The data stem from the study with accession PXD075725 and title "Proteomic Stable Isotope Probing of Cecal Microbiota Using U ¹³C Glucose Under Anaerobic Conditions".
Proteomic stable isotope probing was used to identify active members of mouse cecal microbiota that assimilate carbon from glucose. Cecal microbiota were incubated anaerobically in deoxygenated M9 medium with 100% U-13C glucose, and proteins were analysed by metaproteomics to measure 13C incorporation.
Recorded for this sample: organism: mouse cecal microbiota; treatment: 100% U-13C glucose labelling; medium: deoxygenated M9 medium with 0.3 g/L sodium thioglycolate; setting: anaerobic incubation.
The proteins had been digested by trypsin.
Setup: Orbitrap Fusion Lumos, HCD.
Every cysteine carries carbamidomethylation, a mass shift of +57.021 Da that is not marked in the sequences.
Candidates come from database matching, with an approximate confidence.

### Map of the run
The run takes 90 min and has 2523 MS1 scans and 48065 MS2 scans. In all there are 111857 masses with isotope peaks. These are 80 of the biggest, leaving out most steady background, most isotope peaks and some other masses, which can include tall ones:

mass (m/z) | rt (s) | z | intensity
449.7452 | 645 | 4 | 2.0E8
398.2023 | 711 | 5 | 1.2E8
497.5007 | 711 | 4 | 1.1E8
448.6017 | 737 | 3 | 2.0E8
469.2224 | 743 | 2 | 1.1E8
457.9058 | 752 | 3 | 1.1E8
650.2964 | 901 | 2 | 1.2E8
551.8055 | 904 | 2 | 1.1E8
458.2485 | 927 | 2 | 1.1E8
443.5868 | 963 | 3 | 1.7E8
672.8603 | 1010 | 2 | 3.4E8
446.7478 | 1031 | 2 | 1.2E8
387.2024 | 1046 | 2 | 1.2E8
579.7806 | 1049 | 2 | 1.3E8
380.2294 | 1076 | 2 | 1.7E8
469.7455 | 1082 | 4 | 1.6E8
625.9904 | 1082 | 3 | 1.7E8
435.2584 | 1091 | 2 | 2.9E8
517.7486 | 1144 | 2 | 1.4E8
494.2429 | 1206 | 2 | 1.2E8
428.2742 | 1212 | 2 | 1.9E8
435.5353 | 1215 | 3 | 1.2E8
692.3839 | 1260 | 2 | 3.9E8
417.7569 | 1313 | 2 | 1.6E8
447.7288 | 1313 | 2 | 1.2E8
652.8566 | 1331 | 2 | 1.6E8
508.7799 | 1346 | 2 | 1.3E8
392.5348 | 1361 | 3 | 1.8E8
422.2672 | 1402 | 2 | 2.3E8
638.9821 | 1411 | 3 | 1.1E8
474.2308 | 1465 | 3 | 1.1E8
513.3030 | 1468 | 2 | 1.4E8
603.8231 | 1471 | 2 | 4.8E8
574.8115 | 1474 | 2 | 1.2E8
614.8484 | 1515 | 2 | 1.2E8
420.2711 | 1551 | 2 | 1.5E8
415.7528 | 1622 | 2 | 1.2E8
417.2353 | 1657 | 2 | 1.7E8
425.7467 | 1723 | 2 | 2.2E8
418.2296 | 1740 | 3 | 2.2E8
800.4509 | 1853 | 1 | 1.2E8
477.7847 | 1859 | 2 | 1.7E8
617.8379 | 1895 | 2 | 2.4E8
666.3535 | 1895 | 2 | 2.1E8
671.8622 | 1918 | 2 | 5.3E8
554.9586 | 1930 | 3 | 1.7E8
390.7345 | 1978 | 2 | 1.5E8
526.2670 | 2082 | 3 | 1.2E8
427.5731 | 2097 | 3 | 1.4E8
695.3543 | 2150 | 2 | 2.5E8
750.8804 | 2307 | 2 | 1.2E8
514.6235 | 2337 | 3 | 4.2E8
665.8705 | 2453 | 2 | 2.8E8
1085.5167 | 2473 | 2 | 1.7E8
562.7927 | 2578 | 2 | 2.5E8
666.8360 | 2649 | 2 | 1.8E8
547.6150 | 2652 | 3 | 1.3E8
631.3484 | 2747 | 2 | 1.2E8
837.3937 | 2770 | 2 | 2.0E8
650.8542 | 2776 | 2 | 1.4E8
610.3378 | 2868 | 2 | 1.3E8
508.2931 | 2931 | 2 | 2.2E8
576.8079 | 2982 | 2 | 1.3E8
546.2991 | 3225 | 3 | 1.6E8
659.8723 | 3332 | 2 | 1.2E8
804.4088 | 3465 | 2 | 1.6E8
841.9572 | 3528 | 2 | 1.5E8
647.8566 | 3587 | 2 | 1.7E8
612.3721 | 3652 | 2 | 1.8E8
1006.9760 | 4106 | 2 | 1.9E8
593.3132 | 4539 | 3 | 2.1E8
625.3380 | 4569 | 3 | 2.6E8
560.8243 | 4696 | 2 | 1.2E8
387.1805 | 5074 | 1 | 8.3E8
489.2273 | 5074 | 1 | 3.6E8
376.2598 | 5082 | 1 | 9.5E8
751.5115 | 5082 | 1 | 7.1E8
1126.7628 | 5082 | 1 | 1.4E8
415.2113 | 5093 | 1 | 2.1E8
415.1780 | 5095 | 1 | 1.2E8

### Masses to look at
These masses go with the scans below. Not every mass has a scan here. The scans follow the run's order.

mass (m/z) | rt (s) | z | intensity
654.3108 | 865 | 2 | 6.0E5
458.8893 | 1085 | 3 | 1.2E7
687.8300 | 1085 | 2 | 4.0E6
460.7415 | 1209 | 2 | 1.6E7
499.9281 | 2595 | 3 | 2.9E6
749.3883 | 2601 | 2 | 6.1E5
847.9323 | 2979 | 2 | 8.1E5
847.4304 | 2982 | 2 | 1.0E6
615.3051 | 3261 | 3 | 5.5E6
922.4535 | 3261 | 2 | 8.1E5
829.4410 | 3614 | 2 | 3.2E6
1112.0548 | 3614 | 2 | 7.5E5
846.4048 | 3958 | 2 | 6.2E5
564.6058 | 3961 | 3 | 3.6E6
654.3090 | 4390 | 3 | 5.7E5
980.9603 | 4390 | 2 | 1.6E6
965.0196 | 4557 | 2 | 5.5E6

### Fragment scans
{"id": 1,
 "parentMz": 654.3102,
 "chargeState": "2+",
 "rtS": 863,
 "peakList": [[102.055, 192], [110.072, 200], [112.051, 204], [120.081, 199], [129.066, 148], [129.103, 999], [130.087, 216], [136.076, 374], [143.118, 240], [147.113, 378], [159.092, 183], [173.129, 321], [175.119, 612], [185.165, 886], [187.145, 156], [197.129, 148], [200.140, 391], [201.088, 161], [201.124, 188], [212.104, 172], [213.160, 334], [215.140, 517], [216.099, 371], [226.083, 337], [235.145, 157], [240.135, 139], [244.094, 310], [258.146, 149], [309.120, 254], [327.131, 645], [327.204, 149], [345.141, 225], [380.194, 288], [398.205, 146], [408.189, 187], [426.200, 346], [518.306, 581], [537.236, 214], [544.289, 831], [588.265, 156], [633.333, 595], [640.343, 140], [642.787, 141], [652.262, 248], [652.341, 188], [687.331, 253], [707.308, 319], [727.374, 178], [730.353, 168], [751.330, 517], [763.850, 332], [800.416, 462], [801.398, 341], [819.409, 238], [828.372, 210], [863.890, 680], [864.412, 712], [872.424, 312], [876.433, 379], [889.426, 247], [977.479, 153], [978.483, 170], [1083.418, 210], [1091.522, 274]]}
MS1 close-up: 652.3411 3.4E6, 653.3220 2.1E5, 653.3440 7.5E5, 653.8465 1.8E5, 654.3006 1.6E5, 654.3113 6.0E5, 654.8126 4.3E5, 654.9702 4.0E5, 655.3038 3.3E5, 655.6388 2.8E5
Sequence: ENTVIVDGM(ox)GEK
Chance of being right: 0.99
Marked peaks:
- 147.113: y1
- 537.236: y5
- 652.262: y6
- 751.330: y7
- 864.412: y8
- 244.094: b2
- 345.141: b3
- 129.103: y1-H2O
- 130.087: y1-NH3
- 258.146: y2-H2O
- 588.265: y6-CH4SO
- 687.331: y7-CH4SO
- 800.416: y8-CH4SO
- 226.083: b2-H2O
- 327.131: b3-H2O
- 426.200: b4-H2O
- 102.055: a1
- 216.099: a2

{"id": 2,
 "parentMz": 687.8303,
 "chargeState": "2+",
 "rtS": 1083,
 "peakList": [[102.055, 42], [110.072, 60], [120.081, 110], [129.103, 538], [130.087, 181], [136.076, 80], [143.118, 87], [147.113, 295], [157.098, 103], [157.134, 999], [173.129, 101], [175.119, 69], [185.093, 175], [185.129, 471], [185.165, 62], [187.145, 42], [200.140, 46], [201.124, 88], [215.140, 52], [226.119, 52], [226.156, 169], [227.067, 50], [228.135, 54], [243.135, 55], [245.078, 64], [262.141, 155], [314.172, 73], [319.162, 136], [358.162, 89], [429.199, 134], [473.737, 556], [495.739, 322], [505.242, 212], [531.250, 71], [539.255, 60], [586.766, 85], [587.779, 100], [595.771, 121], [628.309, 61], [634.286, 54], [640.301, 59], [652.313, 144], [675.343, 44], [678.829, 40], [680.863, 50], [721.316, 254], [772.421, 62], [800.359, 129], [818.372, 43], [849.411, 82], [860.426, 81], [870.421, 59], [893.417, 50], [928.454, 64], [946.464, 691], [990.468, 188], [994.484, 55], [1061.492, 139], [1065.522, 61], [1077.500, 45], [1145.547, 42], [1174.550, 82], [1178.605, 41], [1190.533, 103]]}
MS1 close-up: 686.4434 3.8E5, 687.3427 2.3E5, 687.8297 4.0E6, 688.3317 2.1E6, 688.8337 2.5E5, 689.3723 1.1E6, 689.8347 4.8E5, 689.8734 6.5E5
Sequence: ALEDPKSEWGDK
Chance of being right: 0.99
Marked peaks:
- 147.113: y1
- 262.141: y2
- 319.162: y3
- 505.242: y4
- 634.286: y5
- 721.316: y6
- 849.411: y7
- 946.464: y8
- 473.737: y8^2
- 1061.492: y9
- 531.250: y9^2
- 1190.533: y10
- 595.771: y10^2
- 652.313: y11^2
- 185.129: b2
- 314.172: b3
- 429.199: b4
- 870.421: b8
- 129.103: y1-H2O
- 130.087: y1-NH3
- 928.454: y8-H2O
- 586.766: y10-H2O^2
- 157.134: a2
- 678.829: p-H2O^2
- 215.140: internal LE-CO
- 226.156: internal PK
- 227.067: internal ED-H2O
- 243.135: internal LE
- 245.078: internal ED
- 358.162: internal LED
- 628.309: internal PKSEW
- 102.055: imm E

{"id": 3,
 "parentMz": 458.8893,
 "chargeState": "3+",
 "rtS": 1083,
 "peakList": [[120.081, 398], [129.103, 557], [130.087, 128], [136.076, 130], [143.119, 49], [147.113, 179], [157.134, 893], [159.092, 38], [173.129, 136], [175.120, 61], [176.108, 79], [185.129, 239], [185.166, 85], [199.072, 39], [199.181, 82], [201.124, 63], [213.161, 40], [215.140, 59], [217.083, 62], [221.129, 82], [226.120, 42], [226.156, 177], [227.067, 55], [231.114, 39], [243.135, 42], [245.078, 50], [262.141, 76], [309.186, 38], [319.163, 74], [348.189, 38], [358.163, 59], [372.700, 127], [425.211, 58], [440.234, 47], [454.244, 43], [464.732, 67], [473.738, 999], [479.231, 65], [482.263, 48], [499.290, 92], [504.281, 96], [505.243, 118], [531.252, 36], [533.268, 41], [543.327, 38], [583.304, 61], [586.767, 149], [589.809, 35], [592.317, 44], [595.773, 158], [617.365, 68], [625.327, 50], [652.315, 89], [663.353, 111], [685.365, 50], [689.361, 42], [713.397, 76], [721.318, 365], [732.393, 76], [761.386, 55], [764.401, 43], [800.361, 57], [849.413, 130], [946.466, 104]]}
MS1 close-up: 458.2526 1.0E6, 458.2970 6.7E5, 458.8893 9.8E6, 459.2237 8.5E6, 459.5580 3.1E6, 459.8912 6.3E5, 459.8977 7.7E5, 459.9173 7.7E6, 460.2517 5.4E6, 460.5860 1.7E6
The same neutral mass as scan 2, at another charge and at about the same time. The peaks in common include scan 2's y4, y6, y7, y8, y8^2, y9^2, y10^2 and y11^2.
Sequence: ALEDPKSEWGDK
Chance of being right: 0.99
Marked peaks:
- 147.113: y1
- 262.141: y2
- 319.163: y3
- 505.243: y4
- 721.318: y6
- 849.413: y7
- 425.211: y7^2
- 946.466: y8
- 473.738: y8^2
- 531.252: y9^2
- 595.773: y10^2
- 652.315: y11^2
- 185.129: b2
- 129.103: y1-H2O
- 130.087: y1-NH3
- 464.732: y8-H2O^2
- 586.767: y10-H2O^2
- 157.134: a2
- 199.072: internal SE-H2O
- 215.140: internal LE-CO
- 217.083: internal SE
- 226.156: internal PK
- 227.067: internal ED-H2O
- 243.135: internal LE
- 245.078: internal ED
- 358.163: internal LED
- 159.092: imm W

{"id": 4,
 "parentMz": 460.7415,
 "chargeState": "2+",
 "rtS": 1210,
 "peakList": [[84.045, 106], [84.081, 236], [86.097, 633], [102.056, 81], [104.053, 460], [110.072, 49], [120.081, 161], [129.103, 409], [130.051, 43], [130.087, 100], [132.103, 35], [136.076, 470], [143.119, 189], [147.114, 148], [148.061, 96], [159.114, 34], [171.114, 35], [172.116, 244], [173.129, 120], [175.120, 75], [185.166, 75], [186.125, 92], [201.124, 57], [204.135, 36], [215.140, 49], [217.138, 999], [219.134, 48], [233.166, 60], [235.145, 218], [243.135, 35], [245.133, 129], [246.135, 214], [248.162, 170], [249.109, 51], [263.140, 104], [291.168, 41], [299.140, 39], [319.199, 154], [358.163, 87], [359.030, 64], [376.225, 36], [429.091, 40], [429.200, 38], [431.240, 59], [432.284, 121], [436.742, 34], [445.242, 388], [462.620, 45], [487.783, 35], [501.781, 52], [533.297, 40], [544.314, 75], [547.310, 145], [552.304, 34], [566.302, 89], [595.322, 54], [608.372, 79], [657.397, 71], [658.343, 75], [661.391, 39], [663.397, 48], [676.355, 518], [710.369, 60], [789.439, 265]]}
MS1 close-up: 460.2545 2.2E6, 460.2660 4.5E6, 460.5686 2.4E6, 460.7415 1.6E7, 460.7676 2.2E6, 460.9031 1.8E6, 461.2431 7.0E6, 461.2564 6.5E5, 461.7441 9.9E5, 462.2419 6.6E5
Sequence: MLEDIATK
Chance of being right: 0.99
Marked peaks:
- 147.114: y1
- 248.162: y2
- 319.199: y3
- 432.284: y4
- 547.310: y5
- 676.355: y6
- 789.439: y7
- 245.133: b2
- 129.103: y1-H2O
- 130.087: y1-NH3
- 658.343: y6-H2O
- 217.138: a2
- 215.140: internal LE-CO
- 243.135: internal LE
- 358.163: internal LED
- 429.200: internal EDIA
- 84.045: imm E-H2O
- 84.081: imm K-NH3
- 86.097: imm L/I
- 102.056: imm E
- 104.053: imm M

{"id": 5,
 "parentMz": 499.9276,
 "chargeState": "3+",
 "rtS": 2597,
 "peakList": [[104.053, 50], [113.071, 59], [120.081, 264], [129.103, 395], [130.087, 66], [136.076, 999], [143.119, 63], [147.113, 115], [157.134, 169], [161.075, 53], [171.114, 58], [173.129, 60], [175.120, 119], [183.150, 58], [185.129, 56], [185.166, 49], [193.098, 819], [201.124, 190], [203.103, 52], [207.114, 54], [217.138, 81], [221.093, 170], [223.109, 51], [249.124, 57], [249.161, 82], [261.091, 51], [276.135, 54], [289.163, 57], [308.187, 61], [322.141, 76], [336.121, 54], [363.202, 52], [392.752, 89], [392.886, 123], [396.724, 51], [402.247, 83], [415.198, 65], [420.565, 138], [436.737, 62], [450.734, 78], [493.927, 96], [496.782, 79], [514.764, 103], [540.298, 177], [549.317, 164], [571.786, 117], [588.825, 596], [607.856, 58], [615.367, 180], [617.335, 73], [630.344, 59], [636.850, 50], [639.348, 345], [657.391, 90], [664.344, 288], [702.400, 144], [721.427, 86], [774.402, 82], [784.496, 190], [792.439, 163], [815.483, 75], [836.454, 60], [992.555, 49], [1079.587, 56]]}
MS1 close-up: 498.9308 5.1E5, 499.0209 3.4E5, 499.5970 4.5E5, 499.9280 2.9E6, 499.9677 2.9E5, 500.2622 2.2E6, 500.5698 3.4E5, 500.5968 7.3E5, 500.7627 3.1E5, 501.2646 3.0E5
Sequence: GYTPSSIKDFINR
Chance of being right: 0.99
Marked peaks:
- 175.120: y1
- 289.163: y2
- 402.247: y3
- 549.317: y4
- 664.344: y5
- 792.439: y6
- 396.724: y6^2
- 992.555: y8
- 496.782: y8^2
- 1079.587: y9
- 540.298: y9^2
- 588.825: y10^2
- 392.886: y10^3
- 639.348: y11^2
- 221.093: b2
- 322.141: b3
- 630.344: y11-H2O^2
- 193.098: a2
- 493.927: p-H2O^3
- 173.129: internal SI-CO
- 201.124: internal SI
- 120.081: imm F
- 136.076: imm Y

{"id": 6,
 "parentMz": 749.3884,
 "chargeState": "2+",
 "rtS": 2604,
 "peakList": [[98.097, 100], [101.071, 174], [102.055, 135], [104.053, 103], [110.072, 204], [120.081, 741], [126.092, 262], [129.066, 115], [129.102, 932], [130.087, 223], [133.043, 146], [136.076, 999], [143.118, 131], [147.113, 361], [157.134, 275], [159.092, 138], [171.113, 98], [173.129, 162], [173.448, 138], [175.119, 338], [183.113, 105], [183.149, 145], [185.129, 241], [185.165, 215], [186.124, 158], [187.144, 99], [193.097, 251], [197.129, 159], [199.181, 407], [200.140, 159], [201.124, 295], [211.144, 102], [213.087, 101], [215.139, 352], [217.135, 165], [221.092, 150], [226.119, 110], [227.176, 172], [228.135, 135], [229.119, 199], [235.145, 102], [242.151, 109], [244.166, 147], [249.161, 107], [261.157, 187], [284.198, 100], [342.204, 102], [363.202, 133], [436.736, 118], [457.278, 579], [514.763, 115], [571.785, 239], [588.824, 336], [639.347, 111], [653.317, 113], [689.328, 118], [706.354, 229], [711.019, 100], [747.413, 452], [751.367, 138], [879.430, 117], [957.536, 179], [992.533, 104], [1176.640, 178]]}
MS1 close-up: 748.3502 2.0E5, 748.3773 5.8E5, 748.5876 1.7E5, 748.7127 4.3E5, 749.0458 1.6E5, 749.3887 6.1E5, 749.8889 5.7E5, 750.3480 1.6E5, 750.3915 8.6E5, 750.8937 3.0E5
The same neutral mass as scan 5, at another charge and at about the same time. The peaks in common include scan 5's b2, y1, y10^2 and y11^2.
Sequence: GYTPSSIKDFINR
Chance of being right: 0.90
Marked peaks:
- 175.119: y1
- 1176.640: y10
- 588.824: y10^2
- 639.347: y11^2
- 221.092: b2
- 193.097: a2
- 120.081: imm F
- 136.076: imm Y

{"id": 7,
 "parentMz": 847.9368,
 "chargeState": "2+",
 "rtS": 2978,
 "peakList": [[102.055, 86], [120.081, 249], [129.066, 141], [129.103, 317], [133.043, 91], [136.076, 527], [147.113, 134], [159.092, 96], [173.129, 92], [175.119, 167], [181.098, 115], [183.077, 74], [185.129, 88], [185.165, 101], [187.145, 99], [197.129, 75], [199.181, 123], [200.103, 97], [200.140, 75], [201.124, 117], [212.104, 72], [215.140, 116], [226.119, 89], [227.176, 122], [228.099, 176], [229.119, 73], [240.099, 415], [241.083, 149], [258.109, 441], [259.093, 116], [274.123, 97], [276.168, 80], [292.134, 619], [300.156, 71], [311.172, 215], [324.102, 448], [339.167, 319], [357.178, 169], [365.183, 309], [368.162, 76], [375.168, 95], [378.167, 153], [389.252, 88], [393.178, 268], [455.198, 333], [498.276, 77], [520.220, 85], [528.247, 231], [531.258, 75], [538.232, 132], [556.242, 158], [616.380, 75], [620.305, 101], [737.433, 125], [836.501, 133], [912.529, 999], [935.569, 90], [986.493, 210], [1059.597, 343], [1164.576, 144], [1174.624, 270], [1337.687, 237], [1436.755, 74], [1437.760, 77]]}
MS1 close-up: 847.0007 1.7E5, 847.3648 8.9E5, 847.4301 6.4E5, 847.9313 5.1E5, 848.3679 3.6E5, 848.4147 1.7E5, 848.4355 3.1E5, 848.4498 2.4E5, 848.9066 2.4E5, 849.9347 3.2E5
Sequence: EQVYDFPAQQVITR picked at isotope +1
Chance of being right: 0.90
Marked peaks:
- 175.119: y1
- 276.168: y2
- 389.252: y3
- 616.380: y5
- 912.529: y8
- 1059.597: y9
- 1174.624: y10
- 1337.687: y11
- 1436.755: y12
- 258.109: b2
- 357.178: b3
- 240.099: b2-H2O
- 241.083: b2-NH3
- 339.167: b3-H2O
- 102.055: a1
- 187.145: internal IT-CO
- 197.129: internal IT-H2O
- 200.103: internal AQ
- 215.140: internal IT
- 378.167: internal VYD
- 120.081: imm F
- 136.076: imm Y
- 1437.760: y12 iso1

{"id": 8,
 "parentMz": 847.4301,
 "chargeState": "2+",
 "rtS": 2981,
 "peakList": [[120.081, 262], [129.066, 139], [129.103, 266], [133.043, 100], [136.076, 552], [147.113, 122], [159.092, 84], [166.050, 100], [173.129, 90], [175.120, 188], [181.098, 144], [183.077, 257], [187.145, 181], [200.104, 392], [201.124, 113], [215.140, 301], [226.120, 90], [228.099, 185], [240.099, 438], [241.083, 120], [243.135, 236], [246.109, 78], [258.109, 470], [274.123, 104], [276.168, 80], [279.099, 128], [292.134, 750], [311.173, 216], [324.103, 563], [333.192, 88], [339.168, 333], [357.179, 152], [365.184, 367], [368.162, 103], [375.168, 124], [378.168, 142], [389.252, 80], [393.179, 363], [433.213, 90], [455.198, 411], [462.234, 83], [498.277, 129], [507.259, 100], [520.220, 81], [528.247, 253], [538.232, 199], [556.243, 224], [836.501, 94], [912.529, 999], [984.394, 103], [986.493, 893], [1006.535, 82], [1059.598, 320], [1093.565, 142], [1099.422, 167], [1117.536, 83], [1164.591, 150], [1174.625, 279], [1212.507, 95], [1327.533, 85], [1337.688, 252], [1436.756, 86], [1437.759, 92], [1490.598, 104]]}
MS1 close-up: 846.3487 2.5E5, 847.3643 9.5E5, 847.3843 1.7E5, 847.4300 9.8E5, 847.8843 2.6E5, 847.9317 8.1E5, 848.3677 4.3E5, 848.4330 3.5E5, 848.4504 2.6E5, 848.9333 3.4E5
Sequence: EQVYDFPAQQVITR
Chance of being right: 0.99
Marked peaks:
- 175.120: y1
- 276.168: y2
- 389.252: y3
- 912.529: y8
- 1059.598: y9
- 1174.625: y10
- 1337.688: y11
- 1436.756: y12
- 258.109: b2
- 357.179: b3
- 240.099: b2-H2O
- 241.083: b2-NH3
- 339.168: b3-H2O
- 378.168: internal VYD
- 120.081: imm F
- 136.076: imm Y
- 1437.759: y12 iso1
Likely interfering peptide: LEMDSMPQALDEASR/2 at m/z 846.88, with b2 243.135, y3 333.192, y4 462.234, y9 986.493, y10 1117.536

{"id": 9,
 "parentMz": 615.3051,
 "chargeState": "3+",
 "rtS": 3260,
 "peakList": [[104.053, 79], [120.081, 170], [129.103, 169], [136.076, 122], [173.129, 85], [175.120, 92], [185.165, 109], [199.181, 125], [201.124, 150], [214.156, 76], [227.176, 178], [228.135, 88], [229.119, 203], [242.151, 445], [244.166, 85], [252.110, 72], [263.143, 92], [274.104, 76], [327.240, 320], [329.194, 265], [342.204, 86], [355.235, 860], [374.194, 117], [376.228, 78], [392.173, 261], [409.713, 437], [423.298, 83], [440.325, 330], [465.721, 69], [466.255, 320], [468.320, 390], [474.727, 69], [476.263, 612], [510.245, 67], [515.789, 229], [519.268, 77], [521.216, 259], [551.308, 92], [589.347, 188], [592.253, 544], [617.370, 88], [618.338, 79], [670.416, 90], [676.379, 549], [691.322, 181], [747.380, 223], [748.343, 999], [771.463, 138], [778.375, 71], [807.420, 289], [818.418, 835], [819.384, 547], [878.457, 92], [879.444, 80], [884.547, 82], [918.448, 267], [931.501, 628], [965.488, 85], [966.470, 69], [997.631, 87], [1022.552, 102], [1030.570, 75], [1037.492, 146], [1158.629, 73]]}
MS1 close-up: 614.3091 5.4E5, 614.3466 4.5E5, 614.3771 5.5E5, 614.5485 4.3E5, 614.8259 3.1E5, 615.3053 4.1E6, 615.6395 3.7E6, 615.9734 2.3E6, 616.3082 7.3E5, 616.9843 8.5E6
Sequence: SGETGKFATSAMSIFGPR
Chance of being right: 0.99
Marked peaks:
- 175.120: y1
- 329.194: y3
- 476.263: y4
- 589.347: y5
- 676.379: y6
- 807.420: y7
- 878.457: y8
- 965.488: y9
- 274.104: b3
- 778.375: b8
- 1037.492: b11
- 474.727: b10-H2O^2
- 510.245: b11-H2O^2
- 104.053: imm M
- 120.081: imm F

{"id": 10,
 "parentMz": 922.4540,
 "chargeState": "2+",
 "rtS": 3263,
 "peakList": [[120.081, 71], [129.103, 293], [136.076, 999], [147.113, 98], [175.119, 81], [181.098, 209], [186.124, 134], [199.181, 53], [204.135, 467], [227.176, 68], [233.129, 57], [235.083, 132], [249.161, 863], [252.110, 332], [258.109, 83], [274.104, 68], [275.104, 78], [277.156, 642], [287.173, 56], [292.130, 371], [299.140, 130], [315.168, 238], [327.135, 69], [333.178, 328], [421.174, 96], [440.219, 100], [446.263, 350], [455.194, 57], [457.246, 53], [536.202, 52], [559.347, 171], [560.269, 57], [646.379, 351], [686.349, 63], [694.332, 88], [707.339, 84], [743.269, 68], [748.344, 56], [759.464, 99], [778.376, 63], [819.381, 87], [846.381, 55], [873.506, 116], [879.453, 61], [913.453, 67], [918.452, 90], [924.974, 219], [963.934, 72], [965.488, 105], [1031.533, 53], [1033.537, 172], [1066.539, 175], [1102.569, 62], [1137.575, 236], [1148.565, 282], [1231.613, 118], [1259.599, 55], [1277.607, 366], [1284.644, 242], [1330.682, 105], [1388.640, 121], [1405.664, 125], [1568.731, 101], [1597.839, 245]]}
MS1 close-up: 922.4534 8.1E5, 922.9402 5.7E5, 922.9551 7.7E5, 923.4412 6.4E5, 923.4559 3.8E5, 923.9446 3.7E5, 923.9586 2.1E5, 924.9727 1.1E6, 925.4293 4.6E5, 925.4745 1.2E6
Same neutral mass as scan 9, in a different charge state and at about the same time. Recurring here: that scan's b3, b8, y1 and y9.
Sequence: SGETGKFATSAMSIFGPR
Chance of being right: 0.90
Marked peaks:
- 175.119: y1
- 965.488: y9
- 1066.539: y10
- 1137.575: y11
- 1284.644: y12
- 274.104: b3
- 560.269: b6
- 707.339: b7
- 778.376: b8
- 440.219: b9^2
- 913.453: p-H2O^2
- 120.081: imm F
Likely interfering peptide: IYYQEDCNLSLLEGK/2 at m/z 922.94, with y1 147.113, y2 204.135, b2 277.156, y3 333.178, y4 446.263, y5 559.347, y6 646.379, y7 759.464, y8 873.506, y9 1033.537, y10 1148.565, y11 1277.607, y12 1405.664, y13 1568.731

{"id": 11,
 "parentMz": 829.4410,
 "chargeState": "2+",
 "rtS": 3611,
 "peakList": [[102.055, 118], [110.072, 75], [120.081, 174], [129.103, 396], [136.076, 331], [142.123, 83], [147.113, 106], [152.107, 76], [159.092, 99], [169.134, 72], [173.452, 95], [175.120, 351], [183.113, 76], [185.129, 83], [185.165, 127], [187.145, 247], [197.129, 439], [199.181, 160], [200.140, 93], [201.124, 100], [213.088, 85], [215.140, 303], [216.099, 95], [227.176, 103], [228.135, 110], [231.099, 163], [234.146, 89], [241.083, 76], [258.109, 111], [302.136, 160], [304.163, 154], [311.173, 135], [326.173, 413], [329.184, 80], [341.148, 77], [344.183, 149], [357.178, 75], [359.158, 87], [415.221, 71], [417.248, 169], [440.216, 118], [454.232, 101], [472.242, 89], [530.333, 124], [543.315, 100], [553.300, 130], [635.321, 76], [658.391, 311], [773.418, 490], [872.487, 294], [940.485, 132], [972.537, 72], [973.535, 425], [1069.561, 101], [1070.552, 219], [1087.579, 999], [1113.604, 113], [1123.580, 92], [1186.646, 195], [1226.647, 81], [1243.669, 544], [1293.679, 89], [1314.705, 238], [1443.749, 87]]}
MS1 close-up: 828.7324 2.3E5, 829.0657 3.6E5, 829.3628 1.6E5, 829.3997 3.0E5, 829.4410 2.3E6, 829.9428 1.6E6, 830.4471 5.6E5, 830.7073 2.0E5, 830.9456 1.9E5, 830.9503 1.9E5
Sequence: LTEAGVNTVDQLLER
Chance of being right: 0.99
Marked peaks:
- 175.120: y1
- 304.163: y2
- 417.248: y3
- 530.333: y4
- 658.391: y5
- 773.418: y6
- 872.487: y7
- 973.535: y8
- 1087.579: y9
- 1186.646: y10
- 1243.669: y11
- 1314.705: y12
- 1443.749: y13
- 215.140: b2
- 344.183: b3
- 415.221: b4
- 472.242: b5
- 1069.561: y9-H2O
- 1070.552: y9-NH3
- 1226.647: y11-NH3
- 197.129: b2-H2O
- 326.173: b3-H2O
- 454.232: b5-H2O
- 553.300: b6-H2O
- 187.145: a2
- 183.113: internal TV-H2O
- 199.181: internal LL-CO
- 201.124: internal TV
- 213.088: internal TE-H2O
- 216.099: internal NT
- 227.176: internal LL
- 228.135: internal AGV
- 231.099: internal TE
- 258.109: internal EAG
- 302.136: internal TEA
- 357.178: internal DQL
- 359.158: internal TEAG
- 102.055: imm E

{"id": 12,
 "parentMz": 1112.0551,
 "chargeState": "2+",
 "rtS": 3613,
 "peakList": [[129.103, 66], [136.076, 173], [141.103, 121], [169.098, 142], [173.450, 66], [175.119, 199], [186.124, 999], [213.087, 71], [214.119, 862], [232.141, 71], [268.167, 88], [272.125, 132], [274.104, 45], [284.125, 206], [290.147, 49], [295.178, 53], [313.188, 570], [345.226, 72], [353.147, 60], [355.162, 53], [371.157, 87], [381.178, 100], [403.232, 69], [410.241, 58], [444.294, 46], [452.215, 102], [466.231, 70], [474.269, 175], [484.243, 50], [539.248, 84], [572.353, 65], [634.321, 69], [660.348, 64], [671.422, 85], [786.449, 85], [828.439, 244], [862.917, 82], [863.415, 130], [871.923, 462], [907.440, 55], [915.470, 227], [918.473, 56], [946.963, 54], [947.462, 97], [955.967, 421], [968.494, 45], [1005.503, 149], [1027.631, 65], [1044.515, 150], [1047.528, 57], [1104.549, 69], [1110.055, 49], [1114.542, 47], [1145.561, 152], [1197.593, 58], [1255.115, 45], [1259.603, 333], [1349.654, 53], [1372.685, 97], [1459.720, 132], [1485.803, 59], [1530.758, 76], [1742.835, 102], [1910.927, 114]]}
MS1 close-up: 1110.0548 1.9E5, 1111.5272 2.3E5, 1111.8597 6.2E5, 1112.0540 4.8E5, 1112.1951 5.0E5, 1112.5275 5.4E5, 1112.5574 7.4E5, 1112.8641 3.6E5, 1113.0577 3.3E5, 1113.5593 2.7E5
Sequence: NVVPAPDASINTESPAWALDR
Chance of being right: 0.99
Marked peaks:
- 175.119: y1
- 290.147: y2
- 403.232: y3
- 474.269: y4
- 660.348: y5
- 828.439: y7
- 915.470: y8
- 1044.515: y9
- 1145.561: y10
- 1259.603: y11
- 1372.685: y12
- 1459.720: y13
- 1530.758: y14
- 1742.835: y16
- 871.923: y16^2
- 907.440: y17^2
- 1910.927: y18
- 955.967: y18^2
- 1005.503: y19^2
- 214.119: b2
- 313.188: b3
- 410.241: b4
- 862.917: y16-H2O^2
- 863.415: y16-NH3^2
- 946.963: y18-H2O^2
- 947.462: y18-NH3^2
- 295.178: b3-H2O
- 186.124: a2
- 141.103: internal PA-CO
- 169.098: internal PA
- 213.087: internal PD
- 268.167: internal VPA
- 274.104: internal DAS
- 284.125: internal APD
- 355.162: internal APDA
- 371.157: internal PDAS
- 381.178: internal PAPD
- 452.215: internal PAPDA
- 484.243: internal PDASI
- 539.248: internal PAPDAS

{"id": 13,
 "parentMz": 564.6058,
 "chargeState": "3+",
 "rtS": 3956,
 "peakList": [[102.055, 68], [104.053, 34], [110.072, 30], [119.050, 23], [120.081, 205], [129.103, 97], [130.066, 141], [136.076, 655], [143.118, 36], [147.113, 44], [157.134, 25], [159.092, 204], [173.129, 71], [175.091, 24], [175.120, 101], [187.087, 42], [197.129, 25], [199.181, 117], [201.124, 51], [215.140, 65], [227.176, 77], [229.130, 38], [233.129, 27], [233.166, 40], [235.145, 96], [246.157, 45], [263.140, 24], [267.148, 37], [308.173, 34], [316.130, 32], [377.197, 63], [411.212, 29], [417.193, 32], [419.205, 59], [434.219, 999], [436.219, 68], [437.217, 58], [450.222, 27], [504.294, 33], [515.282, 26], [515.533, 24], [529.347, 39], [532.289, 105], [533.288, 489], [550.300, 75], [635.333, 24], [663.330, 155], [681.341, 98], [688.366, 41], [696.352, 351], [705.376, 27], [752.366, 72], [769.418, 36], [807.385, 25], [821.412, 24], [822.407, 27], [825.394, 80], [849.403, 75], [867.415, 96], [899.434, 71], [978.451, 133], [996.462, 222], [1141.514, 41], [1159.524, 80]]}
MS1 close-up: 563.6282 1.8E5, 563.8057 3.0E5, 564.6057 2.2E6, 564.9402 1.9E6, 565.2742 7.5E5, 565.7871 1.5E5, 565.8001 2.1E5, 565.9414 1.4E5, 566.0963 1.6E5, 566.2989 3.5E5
Sequence: ELGHIMWEYVGMAR
Chance of being right: 0.99
Marked peaks:
- 175.120: y1
- 246.157: y2
- 377.197: y3
- 434.219: y4
- 533.288: y5
- 267.148: y5^2
- 696.352: y6
- 825.394: y7
- 437.217: b4
- 550.300: b5
- 681.341: b6
- 867.415: b7
- 996.462: b8
- 1159.524: b9
- 229.130: y2-NH3
- 417.193: y4-NH3
- 807.385: y7-H2O
- 419.205: b4-H2O
- 532.289: b5-H2O
- 663.330: b6-H2O
- 849.403: b7-H2O
- 978.451: b8-H2O
- 1141.514: b9-H2O
- 102.055: a1
- 215.140: a2
- 235.145: internal YV-CO
- 263.140: internal YV
- 308.173: internal LGH
- 316.130: internal WE
- 104.053: imm M
- 110.072: imm H
- 136.076: imm Y
- 159.092: imm W

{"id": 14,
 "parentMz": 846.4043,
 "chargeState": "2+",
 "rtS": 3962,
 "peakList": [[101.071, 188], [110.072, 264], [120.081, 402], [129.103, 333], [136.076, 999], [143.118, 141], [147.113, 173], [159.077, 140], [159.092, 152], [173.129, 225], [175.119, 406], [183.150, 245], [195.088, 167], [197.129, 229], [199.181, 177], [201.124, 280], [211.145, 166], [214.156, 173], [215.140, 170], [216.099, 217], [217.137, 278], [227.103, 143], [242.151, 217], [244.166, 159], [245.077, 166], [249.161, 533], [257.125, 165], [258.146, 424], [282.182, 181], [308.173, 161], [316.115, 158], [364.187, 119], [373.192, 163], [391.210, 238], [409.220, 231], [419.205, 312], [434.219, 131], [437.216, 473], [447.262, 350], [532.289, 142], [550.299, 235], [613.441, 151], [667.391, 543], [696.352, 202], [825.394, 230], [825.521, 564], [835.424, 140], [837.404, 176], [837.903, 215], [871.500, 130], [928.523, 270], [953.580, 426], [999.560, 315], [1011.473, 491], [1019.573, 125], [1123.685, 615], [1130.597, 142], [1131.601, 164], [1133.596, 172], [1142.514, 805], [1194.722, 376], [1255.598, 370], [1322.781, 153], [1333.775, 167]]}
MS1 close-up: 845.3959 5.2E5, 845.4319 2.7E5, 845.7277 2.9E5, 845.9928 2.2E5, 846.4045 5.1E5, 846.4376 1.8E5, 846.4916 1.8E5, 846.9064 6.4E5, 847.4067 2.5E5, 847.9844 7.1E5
The same neutral mass as scan 13, in a different charge state and at about the same time. The peaks in common include scan 13's b4, b5, y1, y4, y6 and y7.
Sequence: ELGHIMWEYVGMAR
Chance of being right: 0.99
Marked peaks:
- 175.119: y1
- 434.219: y4
- 696.352: y6
- 825.394: y7
- 1011.473: y8
- 1142.514: y9
- 1255.598: y10
- 437.216: b4
- 550.299: b5
- 419.205: b4-H2O
- 532.289: b5-H2O
- 215.140: a2
- 409.220: a4
- 837.404: p-H2O^2
- 308.173: internal LGH
- 110.072: imm H
- 136.076: imm Y
- 159.092: imm W
- 837.903: p-H2O^2 iso1

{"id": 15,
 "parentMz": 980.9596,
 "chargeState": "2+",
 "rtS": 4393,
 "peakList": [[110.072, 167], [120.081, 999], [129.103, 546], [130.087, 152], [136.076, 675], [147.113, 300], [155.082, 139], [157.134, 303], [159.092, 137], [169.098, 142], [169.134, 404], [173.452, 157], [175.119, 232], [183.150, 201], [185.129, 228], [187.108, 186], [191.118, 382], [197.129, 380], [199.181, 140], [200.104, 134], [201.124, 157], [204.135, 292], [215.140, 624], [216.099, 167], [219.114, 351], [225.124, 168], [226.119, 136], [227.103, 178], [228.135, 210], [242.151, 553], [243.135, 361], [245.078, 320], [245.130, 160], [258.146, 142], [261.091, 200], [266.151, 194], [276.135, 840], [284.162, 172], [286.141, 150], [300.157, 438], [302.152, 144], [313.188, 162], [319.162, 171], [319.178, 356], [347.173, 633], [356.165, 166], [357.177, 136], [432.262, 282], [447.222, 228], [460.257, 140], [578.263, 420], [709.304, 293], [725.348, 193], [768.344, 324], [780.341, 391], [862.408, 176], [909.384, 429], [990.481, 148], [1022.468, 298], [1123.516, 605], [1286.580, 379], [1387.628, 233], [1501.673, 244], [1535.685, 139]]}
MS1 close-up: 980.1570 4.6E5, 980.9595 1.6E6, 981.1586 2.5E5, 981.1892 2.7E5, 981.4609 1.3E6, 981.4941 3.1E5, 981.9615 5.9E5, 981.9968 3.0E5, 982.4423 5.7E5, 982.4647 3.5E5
Sequence: FAGALNTYTIEAMMQDGK
Chance of being right: 0.99
Marked peaks:
- 147.113: y1
- 204.135: y2
- 319.162: y3
- 447.222: y4
- 578.263: y5
- 709.304: y6
- 780.341: y7
- 909.384: y8
- 1022.468: y9
- 1123.516: y10
- 1286.580: y11
- 1387.628: y12
- 1501.673: y13
- 219.114: b2
- 276.135: b3
- 347.173: b4
- 460.257: b5
- 129.103: y1-H2O
- 130.087: y1-NH3
- 187.108: y2-NH3
- 191.118: a2
- 319.178: a4
- 432.262: a5
- 157.134: internal AL-CO
- 185.129: internal AL
- 197.129: internal TI-H2O
- 200.104: internal AGA
- 215.140: internal TI
- 216.099: internal NT
- 225.124: internal IE-H2O
- 228.135: internal LN
- 242.151: internal GAL
- 243.135: internal IE
- 313.188: internal AGAL
- 120.081: imm F
- 136.076: imm Y

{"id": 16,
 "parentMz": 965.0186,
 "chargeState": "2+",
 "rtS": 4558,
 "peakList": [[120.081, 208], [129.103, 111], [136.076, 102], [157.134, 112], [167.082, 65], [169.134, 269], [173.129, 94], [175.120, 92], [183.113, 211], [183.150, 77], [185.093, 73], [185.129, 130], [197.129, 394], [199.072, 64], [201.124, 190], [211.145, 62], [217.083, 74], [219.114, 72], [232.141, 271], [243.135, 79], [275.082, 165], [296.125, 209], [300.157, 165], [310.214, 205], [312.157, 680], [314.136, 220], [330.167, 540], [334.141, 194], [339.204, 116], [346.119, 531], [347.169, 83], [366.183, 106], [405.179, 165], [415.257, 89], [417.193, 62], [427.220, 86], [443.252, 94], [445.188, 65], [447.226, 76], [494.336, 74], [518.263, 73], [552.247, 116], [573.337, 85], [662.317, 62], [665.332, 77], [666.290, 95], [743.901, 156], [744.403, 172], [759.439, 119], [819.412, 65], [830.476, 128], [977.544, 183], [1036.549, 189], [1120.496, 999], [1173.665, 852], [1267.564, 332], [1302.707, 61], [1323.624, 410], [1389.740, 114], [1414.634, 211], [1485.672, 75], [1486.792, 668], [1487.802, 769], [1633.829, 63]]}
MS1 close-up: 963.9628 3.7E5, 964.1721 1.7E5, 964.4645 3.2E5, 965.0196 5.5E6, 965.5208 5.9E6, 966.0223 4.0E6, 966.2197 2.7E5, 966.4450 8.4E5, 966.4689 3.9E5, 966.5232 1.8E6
Sequence: LSELPSEPVFASVLIDGR
Chance of being right: 0.99
Marked peaks:
- 175.120: y1
- 232.141: y2
- 347.169: y3
- 573.337: y5
- 759.439: y7
- 830.476: y8
- 977.544: y9
- 1173.665: y11
- 1302.707: y12
- 1389.740: y13
- 1486.792: y14
- 743.901: y14^2
- 201.124: b2
- 330.167: b3
- 443.252: b4
- 183.113: b2-H2O
- 312.157: b3-H2O
- 173.129: a2
- 415.257: a4
- 296.125: internal PSE-H2O
- 314.136: internal PSE
- 427.220: internal SELP
- 120.081: imm F
- 744.403: y14^2 iso1
- 1487.802: y14 iso1

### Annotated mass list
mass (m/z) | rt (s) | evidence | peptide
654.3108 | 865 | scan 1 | ENTVIVDGM(ox)GEK
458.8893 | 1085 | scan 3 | ALEDPKSEWGDK
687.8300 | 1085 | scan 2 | ALEDPKSEWGDK
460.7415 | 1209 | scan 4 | MLEDIATK
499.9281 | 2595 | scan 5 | GYTPSSIKDFINR
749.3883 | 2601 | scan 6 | GYTPSSIKDFINR
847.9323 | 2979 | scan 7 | EQVYDFPAQQVITR picked at isotope +1
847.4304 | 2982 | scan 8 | EQVYDFPAQQVITR
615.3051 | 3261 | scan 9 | SGETGKFATSAMSIFGPR
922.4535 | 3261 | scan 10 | SGETGKFATSAMSIFGPR
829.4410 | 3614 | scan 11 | LTEAGVNTVDQLLER
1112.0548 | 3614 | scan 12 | NVVPAPDASINTESPAWALDR
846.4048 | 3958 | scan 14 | ELGHIMWEYVGMAR
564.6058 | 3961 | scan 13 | ELGHIMWEYVGMAR
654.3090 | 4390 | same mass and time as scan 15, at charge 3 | FAGALNTYTIEAMMQDGK
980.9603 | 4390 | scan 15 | FAGALNTYTIEAMMQDGK
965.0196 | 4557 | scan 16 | LSELPSEPVFASVLIDGR